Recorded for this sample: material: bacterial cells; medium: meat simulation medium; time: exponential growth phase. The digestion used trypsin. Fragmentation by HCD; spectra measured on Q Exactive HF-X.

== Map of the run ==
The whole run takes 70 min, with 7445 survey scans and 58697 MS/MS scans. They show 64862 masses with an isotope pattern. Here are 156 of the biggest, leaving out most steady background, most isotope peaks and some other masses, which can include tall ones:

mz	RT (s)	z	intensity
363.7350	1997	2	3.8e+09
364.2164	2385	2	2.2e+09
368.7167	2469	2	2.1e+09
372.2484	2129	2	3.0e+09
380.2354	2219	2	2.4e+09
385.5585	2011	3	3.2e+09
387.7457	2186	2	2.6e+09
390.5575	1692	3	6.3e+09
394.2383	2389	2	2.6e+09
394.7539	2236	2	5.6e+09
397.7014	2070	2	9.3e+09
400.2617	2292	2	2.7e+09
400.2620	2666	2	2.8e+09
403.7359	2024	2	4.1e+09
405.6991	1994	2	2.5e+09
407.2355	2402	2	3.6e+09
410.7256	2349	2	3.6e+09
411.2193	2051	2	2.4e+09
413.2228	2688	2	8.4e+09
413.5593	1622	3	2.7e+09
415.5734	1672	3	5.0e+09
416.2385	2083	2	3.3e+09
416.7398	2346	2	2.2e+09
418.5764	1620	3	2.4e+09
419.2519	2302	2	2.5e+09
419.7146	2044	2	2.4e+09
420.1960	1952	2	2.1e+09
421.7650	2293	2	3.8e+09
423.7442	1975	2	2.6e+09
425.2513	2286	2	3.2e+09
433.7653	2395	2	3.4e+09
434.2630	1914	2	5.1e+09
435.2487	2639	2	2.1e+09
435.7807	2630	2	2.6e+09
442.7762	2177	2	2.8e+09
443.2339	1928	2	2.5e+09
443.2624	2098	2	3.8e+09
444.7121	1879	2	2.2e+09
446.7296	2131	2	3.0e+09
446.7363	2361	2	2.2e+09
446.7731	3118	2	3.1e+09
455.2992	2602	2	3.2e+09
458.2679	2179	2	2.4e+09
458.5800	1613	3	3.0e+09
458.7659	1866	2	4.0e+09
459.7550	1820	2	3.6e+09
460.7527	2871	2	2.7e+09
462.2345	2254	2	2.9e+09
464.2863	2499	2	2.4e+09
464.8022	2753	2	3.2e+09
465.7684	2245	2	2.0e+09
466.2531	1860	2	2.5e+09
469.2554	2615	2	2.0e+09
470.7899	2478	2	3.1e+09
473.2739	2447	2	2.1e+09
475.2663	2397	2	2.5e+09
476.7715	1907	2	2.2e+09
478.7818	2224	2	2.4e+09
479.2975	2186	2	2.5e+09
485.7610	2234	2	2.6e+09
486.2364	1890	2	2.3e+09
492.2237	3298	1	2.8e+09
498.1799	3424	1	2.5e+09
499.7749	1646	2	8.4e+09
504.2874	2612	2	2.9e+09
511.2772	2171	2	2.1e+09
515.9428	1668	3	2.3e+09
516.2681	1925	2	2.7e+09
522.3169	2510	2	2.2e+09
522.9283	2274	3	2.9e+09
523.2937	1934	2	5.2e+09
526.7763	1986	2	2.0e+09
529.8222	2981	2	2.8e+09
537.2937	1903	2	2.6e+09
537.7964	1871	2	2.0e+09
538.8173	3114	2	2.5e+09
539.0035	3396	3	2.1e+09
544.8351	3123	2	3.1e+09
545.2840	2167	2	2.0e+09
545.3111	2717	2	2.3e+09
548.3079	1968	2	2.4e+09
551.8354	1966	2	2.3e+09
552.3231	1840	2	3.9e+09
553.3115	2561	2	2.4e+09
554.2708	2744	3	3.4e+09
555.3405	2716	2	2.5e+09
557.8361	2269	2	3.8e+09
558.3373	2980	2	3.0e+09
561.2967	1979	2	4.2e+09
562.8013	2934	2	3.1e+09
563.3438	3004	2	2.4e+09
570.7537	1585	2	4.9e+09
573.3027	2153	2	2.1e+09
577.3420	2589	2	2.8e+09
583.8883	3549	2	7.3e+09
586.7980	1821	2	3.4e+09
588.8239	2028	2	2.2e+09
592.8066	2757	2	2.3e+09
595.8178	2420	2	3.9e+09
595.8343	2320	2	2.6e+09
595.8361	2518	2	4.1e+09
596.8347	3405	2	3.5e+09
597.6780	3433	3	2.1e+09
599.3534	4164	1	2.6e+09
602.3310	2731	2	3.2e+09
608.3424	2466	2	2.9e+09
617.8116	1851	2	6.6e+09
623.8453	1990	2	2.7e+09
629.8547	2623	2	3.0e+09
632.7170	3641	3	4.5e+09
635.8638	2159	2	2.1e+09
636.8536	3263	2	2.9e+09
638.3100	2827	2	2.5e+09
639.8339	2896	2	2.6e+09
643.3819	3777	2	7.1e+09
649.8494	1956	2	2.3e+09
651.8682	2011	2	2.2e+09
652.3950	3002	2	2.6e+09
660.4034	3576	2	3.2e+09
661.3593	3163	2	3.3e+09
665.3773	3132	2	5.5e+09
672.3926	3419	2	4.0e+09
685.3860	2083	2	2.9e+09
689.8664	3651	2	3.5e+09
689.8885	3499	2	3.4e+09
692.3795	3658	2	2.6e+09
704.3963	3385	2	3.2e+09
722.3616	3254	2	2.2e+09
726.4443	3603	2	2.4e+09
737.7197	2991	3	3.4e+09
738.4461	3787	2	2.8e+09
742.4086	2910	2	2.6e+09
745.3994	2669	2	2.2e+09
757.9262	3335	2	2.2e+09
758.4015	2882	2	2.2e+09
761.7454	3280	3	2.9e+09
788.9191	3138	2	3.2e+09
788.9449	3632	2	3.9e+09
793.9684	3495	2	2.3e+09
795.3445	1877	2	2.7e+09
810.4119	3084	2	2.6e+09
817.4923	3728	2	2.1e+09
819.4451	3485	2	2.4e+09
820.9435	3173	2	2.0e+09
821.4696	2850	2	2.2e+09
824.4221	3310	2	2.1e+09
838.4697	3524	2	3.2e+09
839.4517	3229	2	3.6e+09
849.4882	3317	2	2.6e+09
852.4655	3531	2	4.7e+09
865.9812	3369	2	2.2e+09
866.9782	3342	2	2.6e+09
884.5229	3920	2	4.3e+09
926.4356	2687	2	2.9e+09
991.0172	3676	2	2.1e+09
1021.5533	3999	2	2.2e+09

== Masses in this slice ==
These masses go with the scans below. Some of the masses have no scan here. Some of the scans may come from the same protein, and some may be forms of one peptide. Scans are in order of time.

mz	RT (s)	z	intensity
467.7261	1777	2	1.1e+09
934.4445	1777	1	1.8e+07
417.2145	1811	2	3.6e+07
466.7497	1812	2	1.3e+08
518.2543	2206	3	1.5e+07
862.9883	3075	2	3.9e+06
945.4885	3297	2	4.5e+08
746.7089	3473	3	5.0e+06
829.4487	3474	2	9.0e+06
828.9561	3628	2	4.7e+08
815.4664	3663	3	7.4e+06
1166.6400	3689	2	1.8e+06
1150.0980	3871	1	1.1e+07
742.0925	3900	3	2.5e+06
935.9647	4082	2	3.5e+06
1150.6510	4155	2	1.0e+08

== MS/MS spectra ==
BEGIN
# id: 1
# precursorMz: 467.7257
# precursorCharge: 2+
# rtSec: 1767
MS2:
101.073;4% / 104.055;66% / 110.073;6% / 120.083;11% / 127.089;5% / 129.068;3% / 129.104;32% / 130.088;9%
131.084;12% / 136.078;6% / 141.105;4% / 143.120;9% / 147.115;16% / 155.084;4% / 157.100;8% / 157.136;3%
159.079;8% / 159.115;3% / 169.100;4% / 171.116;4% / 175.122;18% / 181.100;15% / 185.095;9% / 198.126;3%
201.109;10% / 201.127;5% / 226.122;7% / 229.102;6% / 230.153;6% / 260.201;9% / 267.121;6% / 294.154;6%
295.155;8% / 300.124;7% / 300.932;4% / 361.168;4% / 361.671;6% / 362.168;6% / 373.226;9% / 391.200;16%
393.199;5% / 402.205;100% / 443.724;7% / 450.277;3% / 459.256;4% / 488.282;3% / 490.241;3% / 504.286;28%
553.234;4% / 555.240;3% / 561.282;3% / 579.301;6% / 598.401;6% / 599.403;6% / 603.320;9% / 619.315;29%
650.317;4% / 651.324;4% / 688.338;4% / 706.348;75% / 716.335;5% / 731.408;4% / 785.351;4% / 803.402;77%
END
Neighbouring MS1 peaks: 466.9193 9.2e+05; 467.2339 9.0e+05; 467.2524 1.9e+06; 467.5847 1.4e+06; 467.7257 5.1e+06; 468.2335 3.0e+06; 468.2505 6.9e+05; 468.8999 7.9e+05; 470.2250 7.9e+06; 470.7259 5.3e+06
Peaks accounted for: 175.122 y1; 391.200 y3; 504.286 y4; 619.315 y5; 706.348 y6; 803.402 y7; 402.205 y7(2+); 229.102 b2; 688.338 y6-H2O; 393.199 y7-H2O(2+); 201.109 a2; 157.100 internal-PS-CO; 185.095 internal-PS; 201.127 internal-IS; 300.124 internal-PSD; 104.055 imm M
Match: MPSDISER [99%]
From: Uracil phosphoribosyltransferase (upp, A0A2X0SG18)

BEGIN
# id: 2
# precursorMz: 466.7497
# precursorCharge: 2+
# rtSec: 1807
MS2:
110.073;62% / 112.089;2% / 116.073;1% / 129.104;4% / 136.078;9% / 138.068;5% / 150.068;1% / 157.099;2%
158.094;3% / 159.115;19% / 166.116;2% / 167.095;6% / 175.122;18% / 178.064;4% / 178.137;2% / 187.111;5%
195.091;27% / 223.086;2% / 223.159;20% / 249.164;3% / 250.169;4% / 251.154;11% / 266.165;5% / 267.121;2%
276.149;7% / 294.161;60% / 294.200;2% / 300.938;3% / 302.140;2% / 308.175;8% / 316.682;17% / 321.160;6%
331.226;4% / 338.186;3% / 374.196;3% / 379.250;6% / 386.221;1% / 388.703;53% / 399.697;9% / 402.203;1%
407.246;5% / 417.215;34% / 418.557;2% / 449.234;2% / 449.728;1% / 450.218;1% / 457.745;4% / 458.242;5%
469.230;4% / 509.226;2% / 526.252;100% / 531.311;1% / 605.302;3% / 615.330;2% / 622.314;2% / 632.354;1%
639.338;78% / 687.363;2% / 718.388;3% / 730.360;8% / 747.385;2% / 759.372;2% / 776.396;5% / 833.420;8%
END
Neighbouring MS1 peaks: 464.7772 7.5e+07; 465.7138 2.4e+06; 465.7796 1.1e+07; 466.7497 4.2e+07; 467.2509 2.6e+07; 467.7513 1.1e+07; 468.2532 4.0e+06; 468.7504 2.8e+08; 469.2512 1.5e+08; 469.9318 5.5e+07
Peaks accounted for: 175.122 y1; 338.186 y2; 469.230 y3; 526.252 y4; 639.338 y5; 776.396 y6; 388.703 y6(2+); 833.420 y7; 417.215 y7(2+); 157.099 b2; 294.161 b3; 407.246 b4; 158.094 y1-NH3; 321.160 y2-NH3; 509.226 y4-NH3; 622.314 y5-NH3; 759.372 y6-NH3; 276.149 b3-H2O; 129.104 a2; 266.165 a3; 379.250 a4; 457.745 p-H2O(2+); 167.095 internal-GH-CO; 195.091 internal-GH; 223.159 internal-HI-CO; 251.154 internal-HI; 308.175 internal-GHI; 110.073 imm H; 112.089 imm R-NH3; 136.078 imm Y
Match: VGHIGMYR [99%]
From: Uracil phosphoribosyltransferase (upp, A0A2X0SG18)

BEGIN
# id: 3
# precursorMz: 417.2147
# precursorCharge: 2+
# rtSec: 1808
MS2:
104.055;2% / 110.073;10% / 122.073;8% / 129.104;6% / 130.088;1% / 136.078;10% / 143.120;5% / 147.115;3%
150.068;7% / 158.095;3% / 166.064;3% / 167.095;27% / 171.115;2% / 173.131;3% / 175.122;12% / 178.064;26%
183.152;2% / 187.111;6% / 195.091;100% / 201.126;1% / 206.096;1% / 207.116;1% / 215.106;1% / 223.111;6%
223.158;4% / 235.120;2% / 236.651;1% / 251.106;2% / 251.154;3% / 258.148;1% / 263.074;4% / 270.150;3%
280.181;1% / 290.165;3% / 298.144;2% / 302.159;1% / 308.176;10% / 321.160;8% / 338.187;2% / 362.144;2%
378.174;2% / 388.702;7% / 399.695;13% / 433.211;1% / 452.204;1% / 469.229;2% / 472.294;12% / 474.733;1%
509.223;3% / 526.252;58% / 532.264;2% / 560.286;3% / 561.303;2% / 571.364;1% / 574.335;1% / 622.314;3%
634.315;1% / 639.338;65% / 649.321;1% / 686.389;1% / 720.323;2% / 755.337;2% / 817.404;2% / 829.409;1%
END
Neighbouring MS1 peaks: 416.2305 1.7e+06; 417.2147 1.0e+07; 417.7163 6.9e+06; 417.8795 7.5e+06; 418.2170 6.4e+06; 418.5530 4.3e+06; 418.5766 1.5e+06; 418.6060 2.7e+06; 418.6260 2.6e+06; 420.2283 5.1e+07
Compared with scan 2, this peptide measures about 99.07 Da lighter. The two peak together, so the shorter may have broken off the longer in the ion source. Recurring here: scan 2's y1, y2, y3, y4, y5 and y6(2+). Moved by the same mass: scan 2's b3 to 195.091 (b2 here), b4 to 308.176 (b3 here).
Peaks accounted for: 175.122 y1; 338.187 y2; 469.229 y3; 526.252 y4; 639.338 y5; 388.702 y6(2+); 195.091 b2; 308.176 b3; 158.095 y1-NH3; 321.160 y2-NH3; 452.204 y3-NH3; 509.223 y4-NH3; 622.314 y5-NH3; 290.165 b3-H2O; 167.095 a2; 280.181 a3; 143.120 internal-IG-CO; 171.115 internal-IG; 223.158 internal-HI-CO; 251.154 internal-HI; 302.159 internal-IGM; 104.055 imm M; 110.073 imm H; 136.078 imm Y
Match: GHIGMYR [99%]
From: Uracil phosphoribosyltransferase (upp, A0A2X0SG18)

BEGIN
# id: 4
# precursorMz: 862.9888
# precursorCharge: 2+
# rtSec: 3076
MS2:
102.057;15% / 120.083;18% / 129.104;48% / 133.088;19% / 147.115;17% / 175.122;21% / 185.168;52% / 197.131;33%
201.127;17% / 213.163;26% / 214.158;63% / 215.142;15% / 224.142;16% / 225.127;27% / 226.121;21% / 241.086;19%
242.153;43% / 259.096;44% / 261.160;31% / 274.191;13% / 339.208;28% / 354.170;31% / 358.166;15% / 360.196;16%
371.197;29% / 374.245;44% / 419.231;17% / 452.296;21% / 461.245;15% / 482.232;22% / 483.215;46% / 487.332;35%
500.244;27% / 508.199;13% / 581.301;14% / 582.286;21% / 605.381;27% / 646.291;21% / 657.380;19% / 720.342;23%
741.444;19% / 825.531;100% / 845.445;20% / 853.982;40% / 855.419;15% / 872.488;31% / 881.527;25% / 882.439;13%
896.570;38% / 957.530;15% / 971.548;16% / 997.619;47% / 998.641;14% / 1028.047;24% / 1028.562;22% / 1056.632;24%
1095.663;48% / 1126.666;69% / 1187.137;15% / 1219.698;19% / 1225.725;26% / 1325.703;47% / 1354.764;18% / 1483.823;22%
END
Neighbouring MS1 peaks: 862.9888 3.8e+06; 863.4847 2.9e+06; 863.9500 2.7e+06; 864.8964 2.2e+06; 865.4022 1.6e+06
Peaks accounted for: 147.115 y1; 261.160 y2; 374.245 y3; 487.332 y4; 825.531 y7; 896.570 y8; 997.619 y9; 1126.666 y10; 1225.725 y11; 1483.823 y13; 242.153 b2; 371.197 b3; 500.244 b4; 129.104 y1-H2O; 224.142 b2-H2O; 225.127 b2-NH3; 354.170 b3-NH3; 482.232 b4-H2O; 483.215 b4-NH3; 581.301 b5-H2O; 582.286 b5-NH3; 882.439 b8-H2O; 214.158 a2; 853.982 p-H2O(2+); 226.121 internal-PQ; 241.086 internal-EE-H2O; 259.096 internal-EE; 339.208 internal-PQI; 358.166 internal-EEV; 452.296 internal-PQII; 102.057 imm E
Match: QLEEVETAPQIILNK [99%]
From: Uncharacterized protein (CNY62_03995, A0A1D2LUW1)

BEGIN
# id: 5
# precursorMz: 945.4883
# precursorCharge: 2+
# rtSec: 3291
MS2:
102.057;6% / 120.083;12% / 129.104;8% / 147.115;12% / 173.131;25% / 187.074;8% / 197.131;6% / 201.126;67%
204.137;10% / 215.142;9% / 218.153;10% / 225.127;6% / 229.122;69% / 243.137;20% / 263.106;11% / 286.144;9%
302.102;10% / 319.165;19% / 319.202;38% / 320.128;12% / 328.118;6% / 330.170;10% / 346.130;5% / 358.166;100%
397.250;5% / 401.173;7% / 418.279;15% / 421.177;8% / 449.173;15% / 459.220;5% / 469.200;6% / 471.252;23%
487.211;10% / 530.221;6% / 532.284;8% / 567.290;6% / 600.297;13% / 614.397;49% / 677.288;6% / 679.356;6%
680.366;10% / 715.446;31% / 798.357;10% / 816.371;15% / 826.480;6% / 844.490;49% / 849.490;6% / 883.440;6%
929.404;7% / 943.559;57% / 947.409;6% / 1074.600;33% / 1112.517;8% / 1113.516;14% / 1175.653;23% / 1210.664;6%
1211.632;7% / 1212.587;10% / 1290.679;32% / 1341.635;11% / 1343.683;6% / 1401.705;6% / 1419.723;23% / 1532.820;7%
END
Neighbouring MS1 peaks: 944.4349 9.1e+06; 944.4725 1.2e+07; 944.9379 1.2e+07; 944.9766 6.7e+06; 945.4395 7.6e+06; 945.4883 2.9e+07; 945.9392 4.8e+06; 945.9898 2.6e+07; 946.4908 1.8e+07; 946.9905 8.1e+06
Peaks accounted for: 147.115 y1; 218.153 y2; 319.202 y3; 614.397 y6; 715.446 y7; 844.490 y8; 943.559 y9; 1074.600 y10; 1175.653 y11; 1290.679 y12; 1419.723 y13; 1532.820 y14; 229.122 b2; 358.166 b3; 471.252 b4; 600.297 b5; 816.371 b7; 947.409 b8; 129.104 y1-H2O; 826.480 y8-H2O; 1401.705 y13-H2O; 798.357 b7-H2O; 929.404 b8-H2O; 201.126 a2; 330.170 a3; 197.131 internal-PV; 215.142 internal-LE-CO; 225.127 internal-LE-H2O; 243.137 internal-LE; 328.118 internal-EDT-H2O; 346.130 internal-EDT; 397.250 internal-TPVV; 487.211 internal-ELED; 102.057 imm E
Match: DLELEDTMVETPVVTAK [99%]
From: Uracil phosphoribosyltransferase (upp, A0A2X0SG18)

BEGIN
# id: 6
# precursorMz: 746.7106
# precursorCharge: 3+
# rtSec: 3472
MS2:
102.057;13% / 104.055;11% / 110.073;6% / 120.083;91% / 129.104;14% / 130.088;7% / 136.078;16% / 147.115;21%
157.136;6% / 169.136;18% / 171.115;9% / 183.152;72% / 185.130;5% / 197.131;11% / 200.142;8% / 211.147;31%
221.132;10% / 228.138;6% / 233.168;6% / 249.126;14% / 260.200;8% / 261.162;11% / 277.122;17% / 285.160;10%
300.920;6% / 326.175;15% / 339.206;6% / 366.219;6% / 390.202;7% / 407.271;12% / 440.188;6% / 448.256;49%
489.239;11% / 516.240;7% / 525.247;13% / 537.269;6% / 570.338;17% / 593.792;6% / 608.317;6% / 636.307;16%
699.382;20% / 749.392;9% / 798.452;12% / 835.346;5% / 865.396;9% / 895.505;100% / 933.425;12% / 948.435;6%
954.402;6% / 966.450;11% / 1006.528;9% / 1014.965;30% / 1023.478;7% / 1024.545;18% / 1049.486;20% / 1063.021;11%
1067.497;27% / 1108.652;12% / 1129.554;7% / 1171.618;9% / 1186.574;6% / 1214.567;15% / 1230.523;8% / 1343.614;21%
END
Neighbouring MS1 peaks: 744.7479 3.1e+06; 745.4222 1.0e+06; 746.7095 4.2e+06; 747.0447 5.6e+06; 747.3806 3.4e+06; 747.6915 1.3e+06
Peaks accounted for: 147.115 y1; 260.200 y2; 407.271 y3; 570.338 y4; 699.382 y5; 798.452 y6; 895.505 y7; 448.256 y7(2+); 1024.545 y8; 1171.618 y9; 1063.021 y17(2+); 171.115 b2; 865.396 b7; 966.450 b8; 1067.497 b9; 1214.567 b10; 1343.614 b11; 129.104 y1-H2O; 130.088 y1-NH3; 948.435 b8-H2O; 1049.486 b9-H2O; 525.247 b9-H2O(2+); 1186.574 a10; 169.136 internal-PV-CO; 197.131 internal-PV; 221.132 internal-TF-CO; 233.168 internal-FI-CO; 249.126 internal-TF; 261.162 internal-FI; 277.122 internal-FE; 326.175 internal-EPV; 440.188 internal-EYF; 489.239 internal-PVEY; 102.057 imm E; 104.055 imm M; 120.083 imm F; 136.078 imm Y
Match: IGMYRDETTFEPVEYFIK [99%]
From: Uracil phosphoribosyltransferase (upp, A0A2X0SG18)

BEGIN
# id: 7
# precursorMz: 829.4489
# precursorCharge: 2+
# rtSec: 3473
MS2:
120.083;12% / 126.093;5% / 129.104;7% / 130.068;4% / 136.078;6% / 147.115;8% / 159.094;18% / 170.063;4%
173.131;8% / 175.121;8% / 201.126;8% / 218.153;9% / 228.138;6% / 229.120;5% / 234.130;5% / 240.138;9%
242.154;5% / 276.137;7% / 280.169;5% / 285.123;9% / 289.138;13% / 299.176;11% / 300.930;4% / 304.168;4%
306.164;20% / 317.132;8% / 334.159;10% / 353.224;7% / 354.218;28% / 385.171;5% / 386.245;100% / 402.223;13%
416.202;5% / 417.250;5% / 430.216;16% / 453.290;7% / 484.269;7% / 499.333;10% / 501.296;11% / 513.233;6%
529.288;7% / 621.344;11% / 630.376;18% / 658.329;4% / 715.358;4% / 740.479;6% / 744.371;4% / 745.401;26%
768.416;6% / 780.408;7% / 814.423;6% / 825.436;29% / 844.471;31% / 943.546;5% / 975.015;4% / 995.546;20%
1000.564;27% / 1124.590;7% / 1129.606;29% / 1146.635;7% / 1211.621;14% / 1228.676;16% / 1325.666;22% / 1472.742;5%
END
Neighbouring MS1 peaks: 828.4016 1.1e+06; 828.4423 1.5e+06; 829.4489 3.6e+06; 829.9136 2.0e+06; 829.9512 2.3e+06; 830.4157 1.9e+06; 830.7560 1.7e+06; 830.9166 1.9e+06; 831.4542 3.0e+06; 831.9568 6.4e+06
Peaks accounted for: 147.115 y1; 218.153 y2; 386.245 y4; 499.333 y5; 630.376 y6; 745.401 y7; 844.471 y8; 943.546 y9; 1000.564 y10; 1129.606 y11; 1228.676 y12; 242.154 b3; 299.176 b4; 430.216 b5; 529.288 b6; 658.329 b7; 715.358 b8; 814.423 b9; 129.104 y1-H2O; 201.126 y2-NH3; 402.223 a5; 501.296 a6; 228.138 internal-GLG; 229.120 internal-VE; 240.138 internal-PAA; 353.224 internal-IPAA
Match: AGLGMVEGVVN(+0.98)MIPAAK [99%]
From: Uracil phosphoribosyltransferase (upp, A0A2X0SG18)

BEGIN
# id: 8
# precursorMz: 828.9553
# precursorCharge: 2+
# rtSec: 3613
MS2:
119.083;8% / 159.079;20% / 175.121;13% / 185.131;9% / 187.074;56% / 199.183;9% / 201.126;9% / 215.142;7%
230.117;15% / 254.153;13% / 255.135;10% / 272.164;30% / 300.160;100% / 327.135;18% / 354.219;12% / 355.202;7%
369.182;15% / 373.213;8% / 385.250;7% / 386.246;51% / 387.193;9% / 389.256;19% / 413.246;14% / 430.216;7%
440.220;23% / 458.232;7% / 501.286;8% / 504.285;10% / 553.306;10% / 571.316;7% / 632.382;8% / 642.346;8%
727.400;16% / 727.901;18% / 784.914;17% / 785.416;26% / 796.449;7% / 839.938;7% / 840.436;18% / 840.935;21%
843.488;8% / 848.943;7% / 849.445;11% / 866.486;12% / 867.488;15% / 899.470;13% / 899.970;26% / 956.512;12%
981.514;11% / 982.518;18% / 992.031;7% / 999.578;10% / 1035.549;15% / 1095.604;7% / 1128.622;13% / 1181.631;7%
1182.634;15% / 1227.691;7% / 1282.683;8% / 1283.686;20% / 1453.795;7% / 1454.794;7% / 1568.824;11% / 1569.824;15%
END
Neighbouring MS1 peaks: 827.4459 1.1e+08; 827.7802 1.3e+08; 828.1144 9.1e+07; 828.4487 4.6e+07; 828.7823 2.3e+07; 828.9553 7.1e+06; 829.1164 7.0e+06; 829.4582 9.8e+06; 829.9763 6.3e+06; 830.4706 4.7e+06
Relative to scan 7, the neutral mass is about 0.99 Da lighter. Shared peaks include that scan's b5 and y4. Moved by the same mass: that scan's y8 to 843.488, y10 to 999.578, y11 to 1128.622, y12 to 1227.691.
Peaks accounted for: 386.246 y4; 843.488 y8; 999.578 y10; 1128.622 y11; 1227.691 y12; 430.216 b5; 201.126 y2-NH3; 272.164 y3-NH3; 1568.824 y16-NH3; 1569.824 y16-NH3 13C
Match: AGLGMVEGVVNMIPAAK [90%]
From: Uracil phosphoribosyltransferase (upp, A0A2X0SG18)

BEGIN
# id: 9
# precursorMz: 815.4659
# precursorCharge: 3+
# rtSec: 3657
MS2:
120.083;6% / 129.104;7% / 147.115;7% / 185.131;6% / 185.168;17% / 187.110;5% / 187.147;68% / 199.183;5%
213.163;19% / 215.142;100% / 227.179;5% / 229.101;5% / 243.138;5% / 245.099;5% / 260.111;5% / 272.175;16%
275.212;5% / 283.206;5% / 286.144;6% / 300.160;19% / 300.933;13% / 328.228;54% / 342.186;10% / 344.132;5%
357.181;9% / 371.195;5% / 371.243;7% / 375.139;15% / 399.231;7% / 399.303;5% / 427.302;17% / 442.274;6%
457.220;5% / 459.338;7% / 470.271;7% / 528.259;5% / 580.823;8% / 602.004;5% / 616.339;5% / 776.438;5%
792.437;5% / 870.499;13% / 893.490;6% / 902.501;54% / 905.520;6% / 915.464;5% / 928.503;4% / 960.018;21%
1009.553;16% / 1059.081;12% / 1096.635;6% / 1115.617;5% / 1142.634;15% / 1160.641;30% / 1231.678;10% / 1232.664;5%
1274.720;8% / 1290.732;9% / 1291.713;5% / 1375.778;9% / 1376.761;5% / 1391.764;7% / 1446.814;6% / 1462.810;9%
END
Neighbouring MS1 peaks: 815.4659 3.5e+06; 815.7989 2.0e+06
Peaks accounted for: 147.115 y1; 275.212 y2; 459.338 y4; 792.437 y7; 905.520 y8; 1290.732 y13; 1391.764 y14; 1462.810 y15; 902.501 y18(2+); 960.018 y19(2+); 1009.553 y20(2+); 1059.081 y21(2+); 1115.617 y22(2+); 215.142 b2; 328.228 b3; 427.302 b4; 129.104 y1-H2O; 870.499 y18-CH4SO(2+); 893.490 y18-H2O(2+); 187.147 a2; 399.303 a4; 185.131 internal-LA; 185.168 internal-IV-CO; 199.183 internal-LI-CO; 213.163 internal-IV; 227.179 internal-LI; 300.160 internal-DAL; 344.132 internal-DPM; 457.220 internal-DPML
Match: TLIVVDPMLATGGSAILAM(+15.99)DALKK [95%]
From: Uracil phosphoribosyltransferase (upp, A0A2X0SG18)

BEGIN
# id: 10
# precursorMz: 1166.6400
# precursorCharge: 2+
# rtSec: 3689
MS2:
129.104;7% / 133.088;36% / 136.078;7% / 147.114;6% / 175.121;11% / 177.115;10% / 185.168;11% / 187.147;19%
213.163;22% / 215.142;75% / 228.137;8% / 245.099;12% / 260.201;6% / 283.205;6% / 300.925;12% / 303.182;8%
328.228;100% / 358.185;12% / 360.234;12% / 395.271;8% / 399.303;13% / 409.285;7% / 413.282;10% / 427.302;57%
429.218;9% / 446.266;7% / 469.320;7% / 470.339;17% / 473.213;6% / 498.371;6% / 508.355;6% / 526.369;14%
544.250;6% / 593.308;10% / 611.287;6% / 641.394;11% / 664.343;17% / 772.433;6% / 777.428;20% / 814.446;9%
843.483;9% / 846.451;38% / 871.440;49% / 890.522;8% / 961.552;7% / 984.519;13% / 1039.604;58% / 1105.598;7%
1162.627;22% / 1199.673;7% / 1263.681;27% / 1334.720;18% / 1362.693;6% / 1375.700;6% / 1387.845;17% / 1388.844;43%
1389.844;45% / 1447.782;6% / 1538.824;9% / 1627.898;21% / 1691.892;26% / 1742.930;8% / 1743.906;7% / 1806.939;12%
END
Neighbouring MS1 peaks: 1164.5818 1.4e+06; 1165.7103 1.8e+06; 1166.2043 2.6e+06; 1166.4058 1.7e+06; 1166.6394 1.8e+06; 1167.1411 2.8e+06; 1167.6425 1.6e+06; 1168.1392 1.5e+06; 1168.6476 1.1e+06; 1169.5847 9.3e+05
Compared with scan 9, this peptide measures about 112.11 Da lighter. The peaks in common include that scan's b2, b3, b4 and y1. Moved by the same mass, divided by the ion's charge: scan 9's y18(2+) to 846.451 (y17(2+) here).
Peaks accounted for: 147.114 y1; 260.201 y2; 446.266 y4; 593.308 y5; 664.343 y6; 777.428 y7; 890.522 y8; 961.552 y9; 1105.598 y11; 1162.627 y12; 1263.681 y13; 1334.720 y14; 1691.892 y17; 846.451 y17(2+); 1806.939 y18; 215.142 b2; 328.228 b3; 427.302 b4; 526.369 b5; 641.394 b6; 129.104 y1-H2O; 1199.673 y13-CH4SO; 1627.898 y17-CH4SO; 814.446 y17-CH4SO(2+); 1742.930 y18-CH4SO; 409.285 b4-H2O; 508.355 b5-H2O; 187.147 a2; 399.303 a4; 498.371 a5; 185.168 internal-IV-CO; 213.163 internal-IV; 245.099 internal-PM(+15.99); 358.185 internal-PM(+15.99)L; 473.213 internal-DPM(+15.99)L
Match: TLIVVDPM(+15.99)LATGGSAILAM(+15.99)DALK [90%]
From: Uracil phosphoribosyltransferase (upp, A0A2X0SG18)

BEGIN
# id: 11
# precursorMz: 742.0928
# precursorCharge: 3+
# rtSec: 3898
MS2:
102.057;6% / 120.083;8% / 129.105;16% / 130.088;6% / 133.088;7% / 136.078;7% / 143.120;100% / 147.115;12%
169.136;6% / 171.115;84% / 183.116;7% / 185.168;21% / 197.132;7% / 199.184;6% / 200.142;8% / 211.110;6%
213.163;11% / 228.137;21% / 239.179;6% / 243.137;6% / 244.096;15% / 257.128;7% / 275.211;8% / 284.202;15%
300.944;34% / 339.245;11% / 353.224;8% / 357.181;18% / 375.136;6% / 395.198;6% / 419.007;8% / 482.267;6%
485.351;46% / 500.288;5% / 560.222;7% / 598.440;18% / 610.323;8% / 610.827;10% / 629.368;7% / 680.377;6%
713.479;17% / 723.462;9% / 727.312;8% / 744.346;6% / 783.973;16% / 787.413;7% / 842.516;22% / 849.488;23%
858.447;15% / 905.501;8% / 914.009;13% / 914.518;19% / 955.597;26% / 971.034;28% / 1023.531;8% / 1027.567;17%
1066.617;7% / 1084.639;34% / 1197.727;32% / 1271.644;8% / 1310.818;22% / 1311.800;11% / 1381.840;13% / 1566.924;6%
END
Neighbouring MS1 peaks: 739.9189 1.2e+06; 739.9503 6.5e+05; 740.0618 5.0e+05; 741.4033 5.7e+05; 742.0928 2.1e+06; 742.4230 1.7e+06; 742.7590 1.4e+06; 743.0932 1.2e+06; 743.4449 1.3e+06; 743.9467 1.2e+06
Peaks accounted for: 147.115 y1; 275.211 y2; 485.351 y4; 598.440 y5; 842.516 y7; 955.597 y8; 1084.639 y9; 1197.727 y10; 1310.818 y11; 1381.840 y12; 1566.924 y14; 783.973 y14(2+); 849.488 y15(2+); 914.009 y16(2+); 971.034 y17(2+); 1027.567 y18(2+); 171.115 b2; 284.202 b3; 129.105 y1-H2O; 130.088 y1-NH3; 1066.617 y9-H2O; 905.501 y16-NH3(2+); 143.120 a2; 185.168 internal-VL-CO; 200.142 internal-LN-CO; 213.163 internal-VL; 228.137 internal-LN; 243.137 internal-LE; 244.096 internal-NE; 257.128 internal-NAA; 339.245 internal-PLK; 357.181 internal-LNE; 375.136 internal-NEM; 102.057 imm E; 914.518 y16(2+) 13C
Match: AVLNEMNAALLEIEDLPLKK [99%]
From: Uncharacterized protein (CNY62_03995, A0A1D2LUW1)

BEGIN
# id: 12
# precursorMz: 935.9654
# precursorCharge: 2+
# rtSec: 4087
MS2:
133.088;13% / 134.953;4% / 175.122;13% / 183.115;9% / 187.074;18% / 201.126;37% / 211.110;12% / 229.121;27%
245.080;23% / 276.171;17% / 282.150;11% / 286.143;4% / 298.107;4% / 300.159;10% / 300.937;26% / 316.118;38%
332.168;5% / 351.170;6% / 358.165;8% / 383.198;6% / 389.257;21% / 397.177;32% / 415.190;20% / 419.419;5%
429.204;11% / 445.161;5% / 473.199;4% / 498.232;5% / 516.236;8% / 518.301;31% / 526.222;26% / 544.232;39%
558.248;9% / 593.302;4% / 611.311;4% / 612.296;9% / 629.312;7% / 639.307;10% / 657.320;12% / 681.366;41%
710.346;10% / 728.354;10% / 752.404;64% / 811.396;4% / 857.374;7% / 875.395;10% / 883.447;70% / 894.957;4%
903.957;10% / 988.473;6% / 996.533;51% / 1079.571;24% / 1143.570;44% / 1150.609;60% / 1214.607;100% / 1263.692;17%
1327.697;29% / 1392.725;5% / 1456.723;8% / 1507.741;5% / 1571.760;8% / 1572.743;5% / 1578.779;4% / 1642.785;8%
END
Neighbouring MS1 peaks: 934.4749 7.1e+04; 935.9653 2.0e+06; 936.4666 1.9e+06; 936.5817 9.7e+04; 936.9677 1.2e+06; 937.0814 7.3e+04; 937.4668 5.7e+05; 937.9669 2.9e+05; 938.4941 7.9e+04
Peaks accounted for: 175.122 y1; 276.171 y2; 389.257 y3; 518.301 y4; 681.366 y5; 752.404 y6; 883.447 y7; 996.533 y8; 1143.570 y9; 1214.607 y10; 1327.697 y11; 1571.760 y13; 229.121 b2; 300.159 b3; 415.190 b4; 544.232 b5; 657.320 b6; 728.354 b7; 875.395 b8; 988.473 b9; 1079.571 y9-CH4SO; 1150.609 y10-CH4SO; 1263.692 y11-CH4SO; 211.110 b2-H2O; 282.150 b3-H2O; 397.177 b4-H2O; 526.222 b5-H2O; 639.307 b6-H2O; 710.346 b7-H2O; 811.396 b8-CH4SO; 201.126 a2; 516.236 a5; 903.957 p-CH4SO(2+); 187.074 internal-AD; 245.080 internal-DE; 286.143 internal-VAD; 298.107 internal-ADE-H2O; 316.118 internal-ADE; 332.168 internal-IAM(+15.99); 358.165 internal-DEI; 429.204 internal-ADEI
Match: EVADEIAM(+15.99)LMAYEITR [99%]
From: Uracil phosphoribosyltransferase (upp, A0A2X0SG18)

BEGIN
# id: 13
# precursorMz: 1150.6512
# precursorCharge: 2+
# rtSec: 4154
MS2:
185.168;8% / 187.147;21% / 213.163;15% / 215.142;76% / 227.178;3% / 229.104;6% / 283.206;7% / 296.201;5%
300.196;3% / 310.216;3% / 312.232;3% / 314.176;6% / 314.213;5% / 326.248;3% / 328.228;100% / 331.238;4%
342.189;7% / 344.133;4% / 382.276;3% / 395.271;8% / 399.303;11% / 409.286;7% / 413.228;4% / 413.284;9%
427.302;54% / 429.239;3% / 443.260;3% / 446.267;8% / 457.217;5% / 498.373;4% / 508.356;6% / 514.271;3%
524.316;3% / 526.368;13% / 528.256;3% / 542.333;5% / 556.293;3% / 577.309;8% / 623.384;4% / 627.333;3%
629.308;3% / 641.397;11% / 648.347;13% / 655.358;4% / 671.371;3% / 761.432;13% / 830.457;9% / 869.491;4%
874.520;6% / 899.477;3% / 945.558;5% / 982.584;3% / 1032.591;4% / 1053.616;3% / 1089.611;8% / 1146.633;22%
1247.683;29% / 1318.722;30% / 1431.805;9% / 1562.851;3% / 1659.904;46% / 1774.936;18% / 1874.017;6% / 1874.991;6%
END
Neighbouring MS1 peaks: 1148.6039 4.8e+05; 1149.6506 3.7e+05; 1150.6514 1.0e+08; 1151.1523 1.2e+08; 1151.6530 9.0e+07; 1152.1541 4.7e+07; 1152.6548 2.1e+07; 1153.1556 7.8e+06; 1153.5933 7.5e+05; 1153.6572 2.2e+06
Relative to scan 10, this peptide measures about 31.98 Da lighter. Shared peaks include that scan's b2, b3, b4, b5, b6 and y4. Moved by the same mass, divided by the ion's charge: scan 10's y17 to 1659.904, y17(2+) to 830.457, y18 to 1774.936.
Peaks accounted for: 331.238 y3; 446.267 y4; 577.309 y5; 648.347 y6; 761.432 y7; 874.520 y8; 945.558 y9; 1032.591 y10; 1089.611 y11; 1146.633 y12; 1247.683 y13; 1318.722 y14; 1431.805 y15; 1562.851 y16; 1659.904 y17; 830.457 y17(2+); 1774.936 y18; 1874.017 y19; 215.142 b2; 328.228 b3; 427.302 b4; 526.368 b5; 641.397 b6; 869.491 b8; 982.584 b9; 1053.616 b10; 314.213 y3-NH3; 429.239 y4-NH3; 310.216 b3-H2O; 409.286 b4-H2O; 508.356 b5-H2O; 623.384 b6-H2O; 187.147 a2; 399.303 a4; 498.373 a5; 185.168 internal-IV-CO; 213.163 internal-IV; 227.178 internal-LI; 229.104 internal-PM; 312.232 internal-IVV; 314.176 internal-VVD; 326.248 internal-LIV; 342.189 internal-PML; 344.133 internal-DPM; 413.228 internal-PMLA; 457.217 internal-DPML
Match: TLIVVDPMLATGGSAILAMDALK [99%]
From: Uracil phosphoribosyltransferase (upp, A0A2X0SG18)

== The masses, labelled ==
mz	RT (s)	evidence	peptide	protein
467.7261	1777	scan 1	MPSDISER	upp
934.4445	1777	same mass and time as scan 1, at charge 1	MPSDISER	upp
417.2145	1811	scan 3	GHIGMYR	upp
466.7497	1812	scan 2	VGHIGMYR	upp
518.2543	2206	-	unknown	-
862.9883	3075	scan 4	QLEEVETAPQIILNK	Uncharacterized protein (A0A1D2LUW1)
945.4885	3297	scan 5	DLELEDTMVETPVVTAK	upp
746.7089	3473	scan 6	IGMYRDETTFEPVEYFIK	upp
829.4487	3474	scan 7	AGLGMVEGVVN(+0.98)MIPAAK	upp
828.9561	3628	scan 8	AGLGMVEGVVNMIPAAK	upp
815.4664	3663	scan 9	TLIVVDPMLATGGSAILAM(+15.99)DALKK	upp
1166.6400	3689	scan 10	TLIVVDPM(+15.99)LATGGSAILAM(+15.99)DALK	upp
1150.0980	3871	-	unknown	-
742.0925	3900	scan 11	AVLNEMNAALLEIEDLPLKK	Uncharacterized protein (A0A1D2LUW1)
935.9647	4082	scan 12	EVADEIAM(+15.99)LMAYEITR	upp
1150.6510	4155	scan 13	TLIVVDPMLATGGSAILAMDALK	upp

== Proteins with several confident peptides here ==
- Scans 1, 2, 3, 5, 6, 7, 8, 9, 10, 12 and 13: 9 peptides of Uracil phosphoribosyltransferase (upp, A0A2X0SG18). These scans cover residues 33-65 and 82-151 of its 211 residues.
- Scans 4 and 11: 2 peptides of Uncharacterized protein (CNY62_03995, A0A1D2LUW1). These scans cover residues 12-31 and 39-53 of its 101 residues.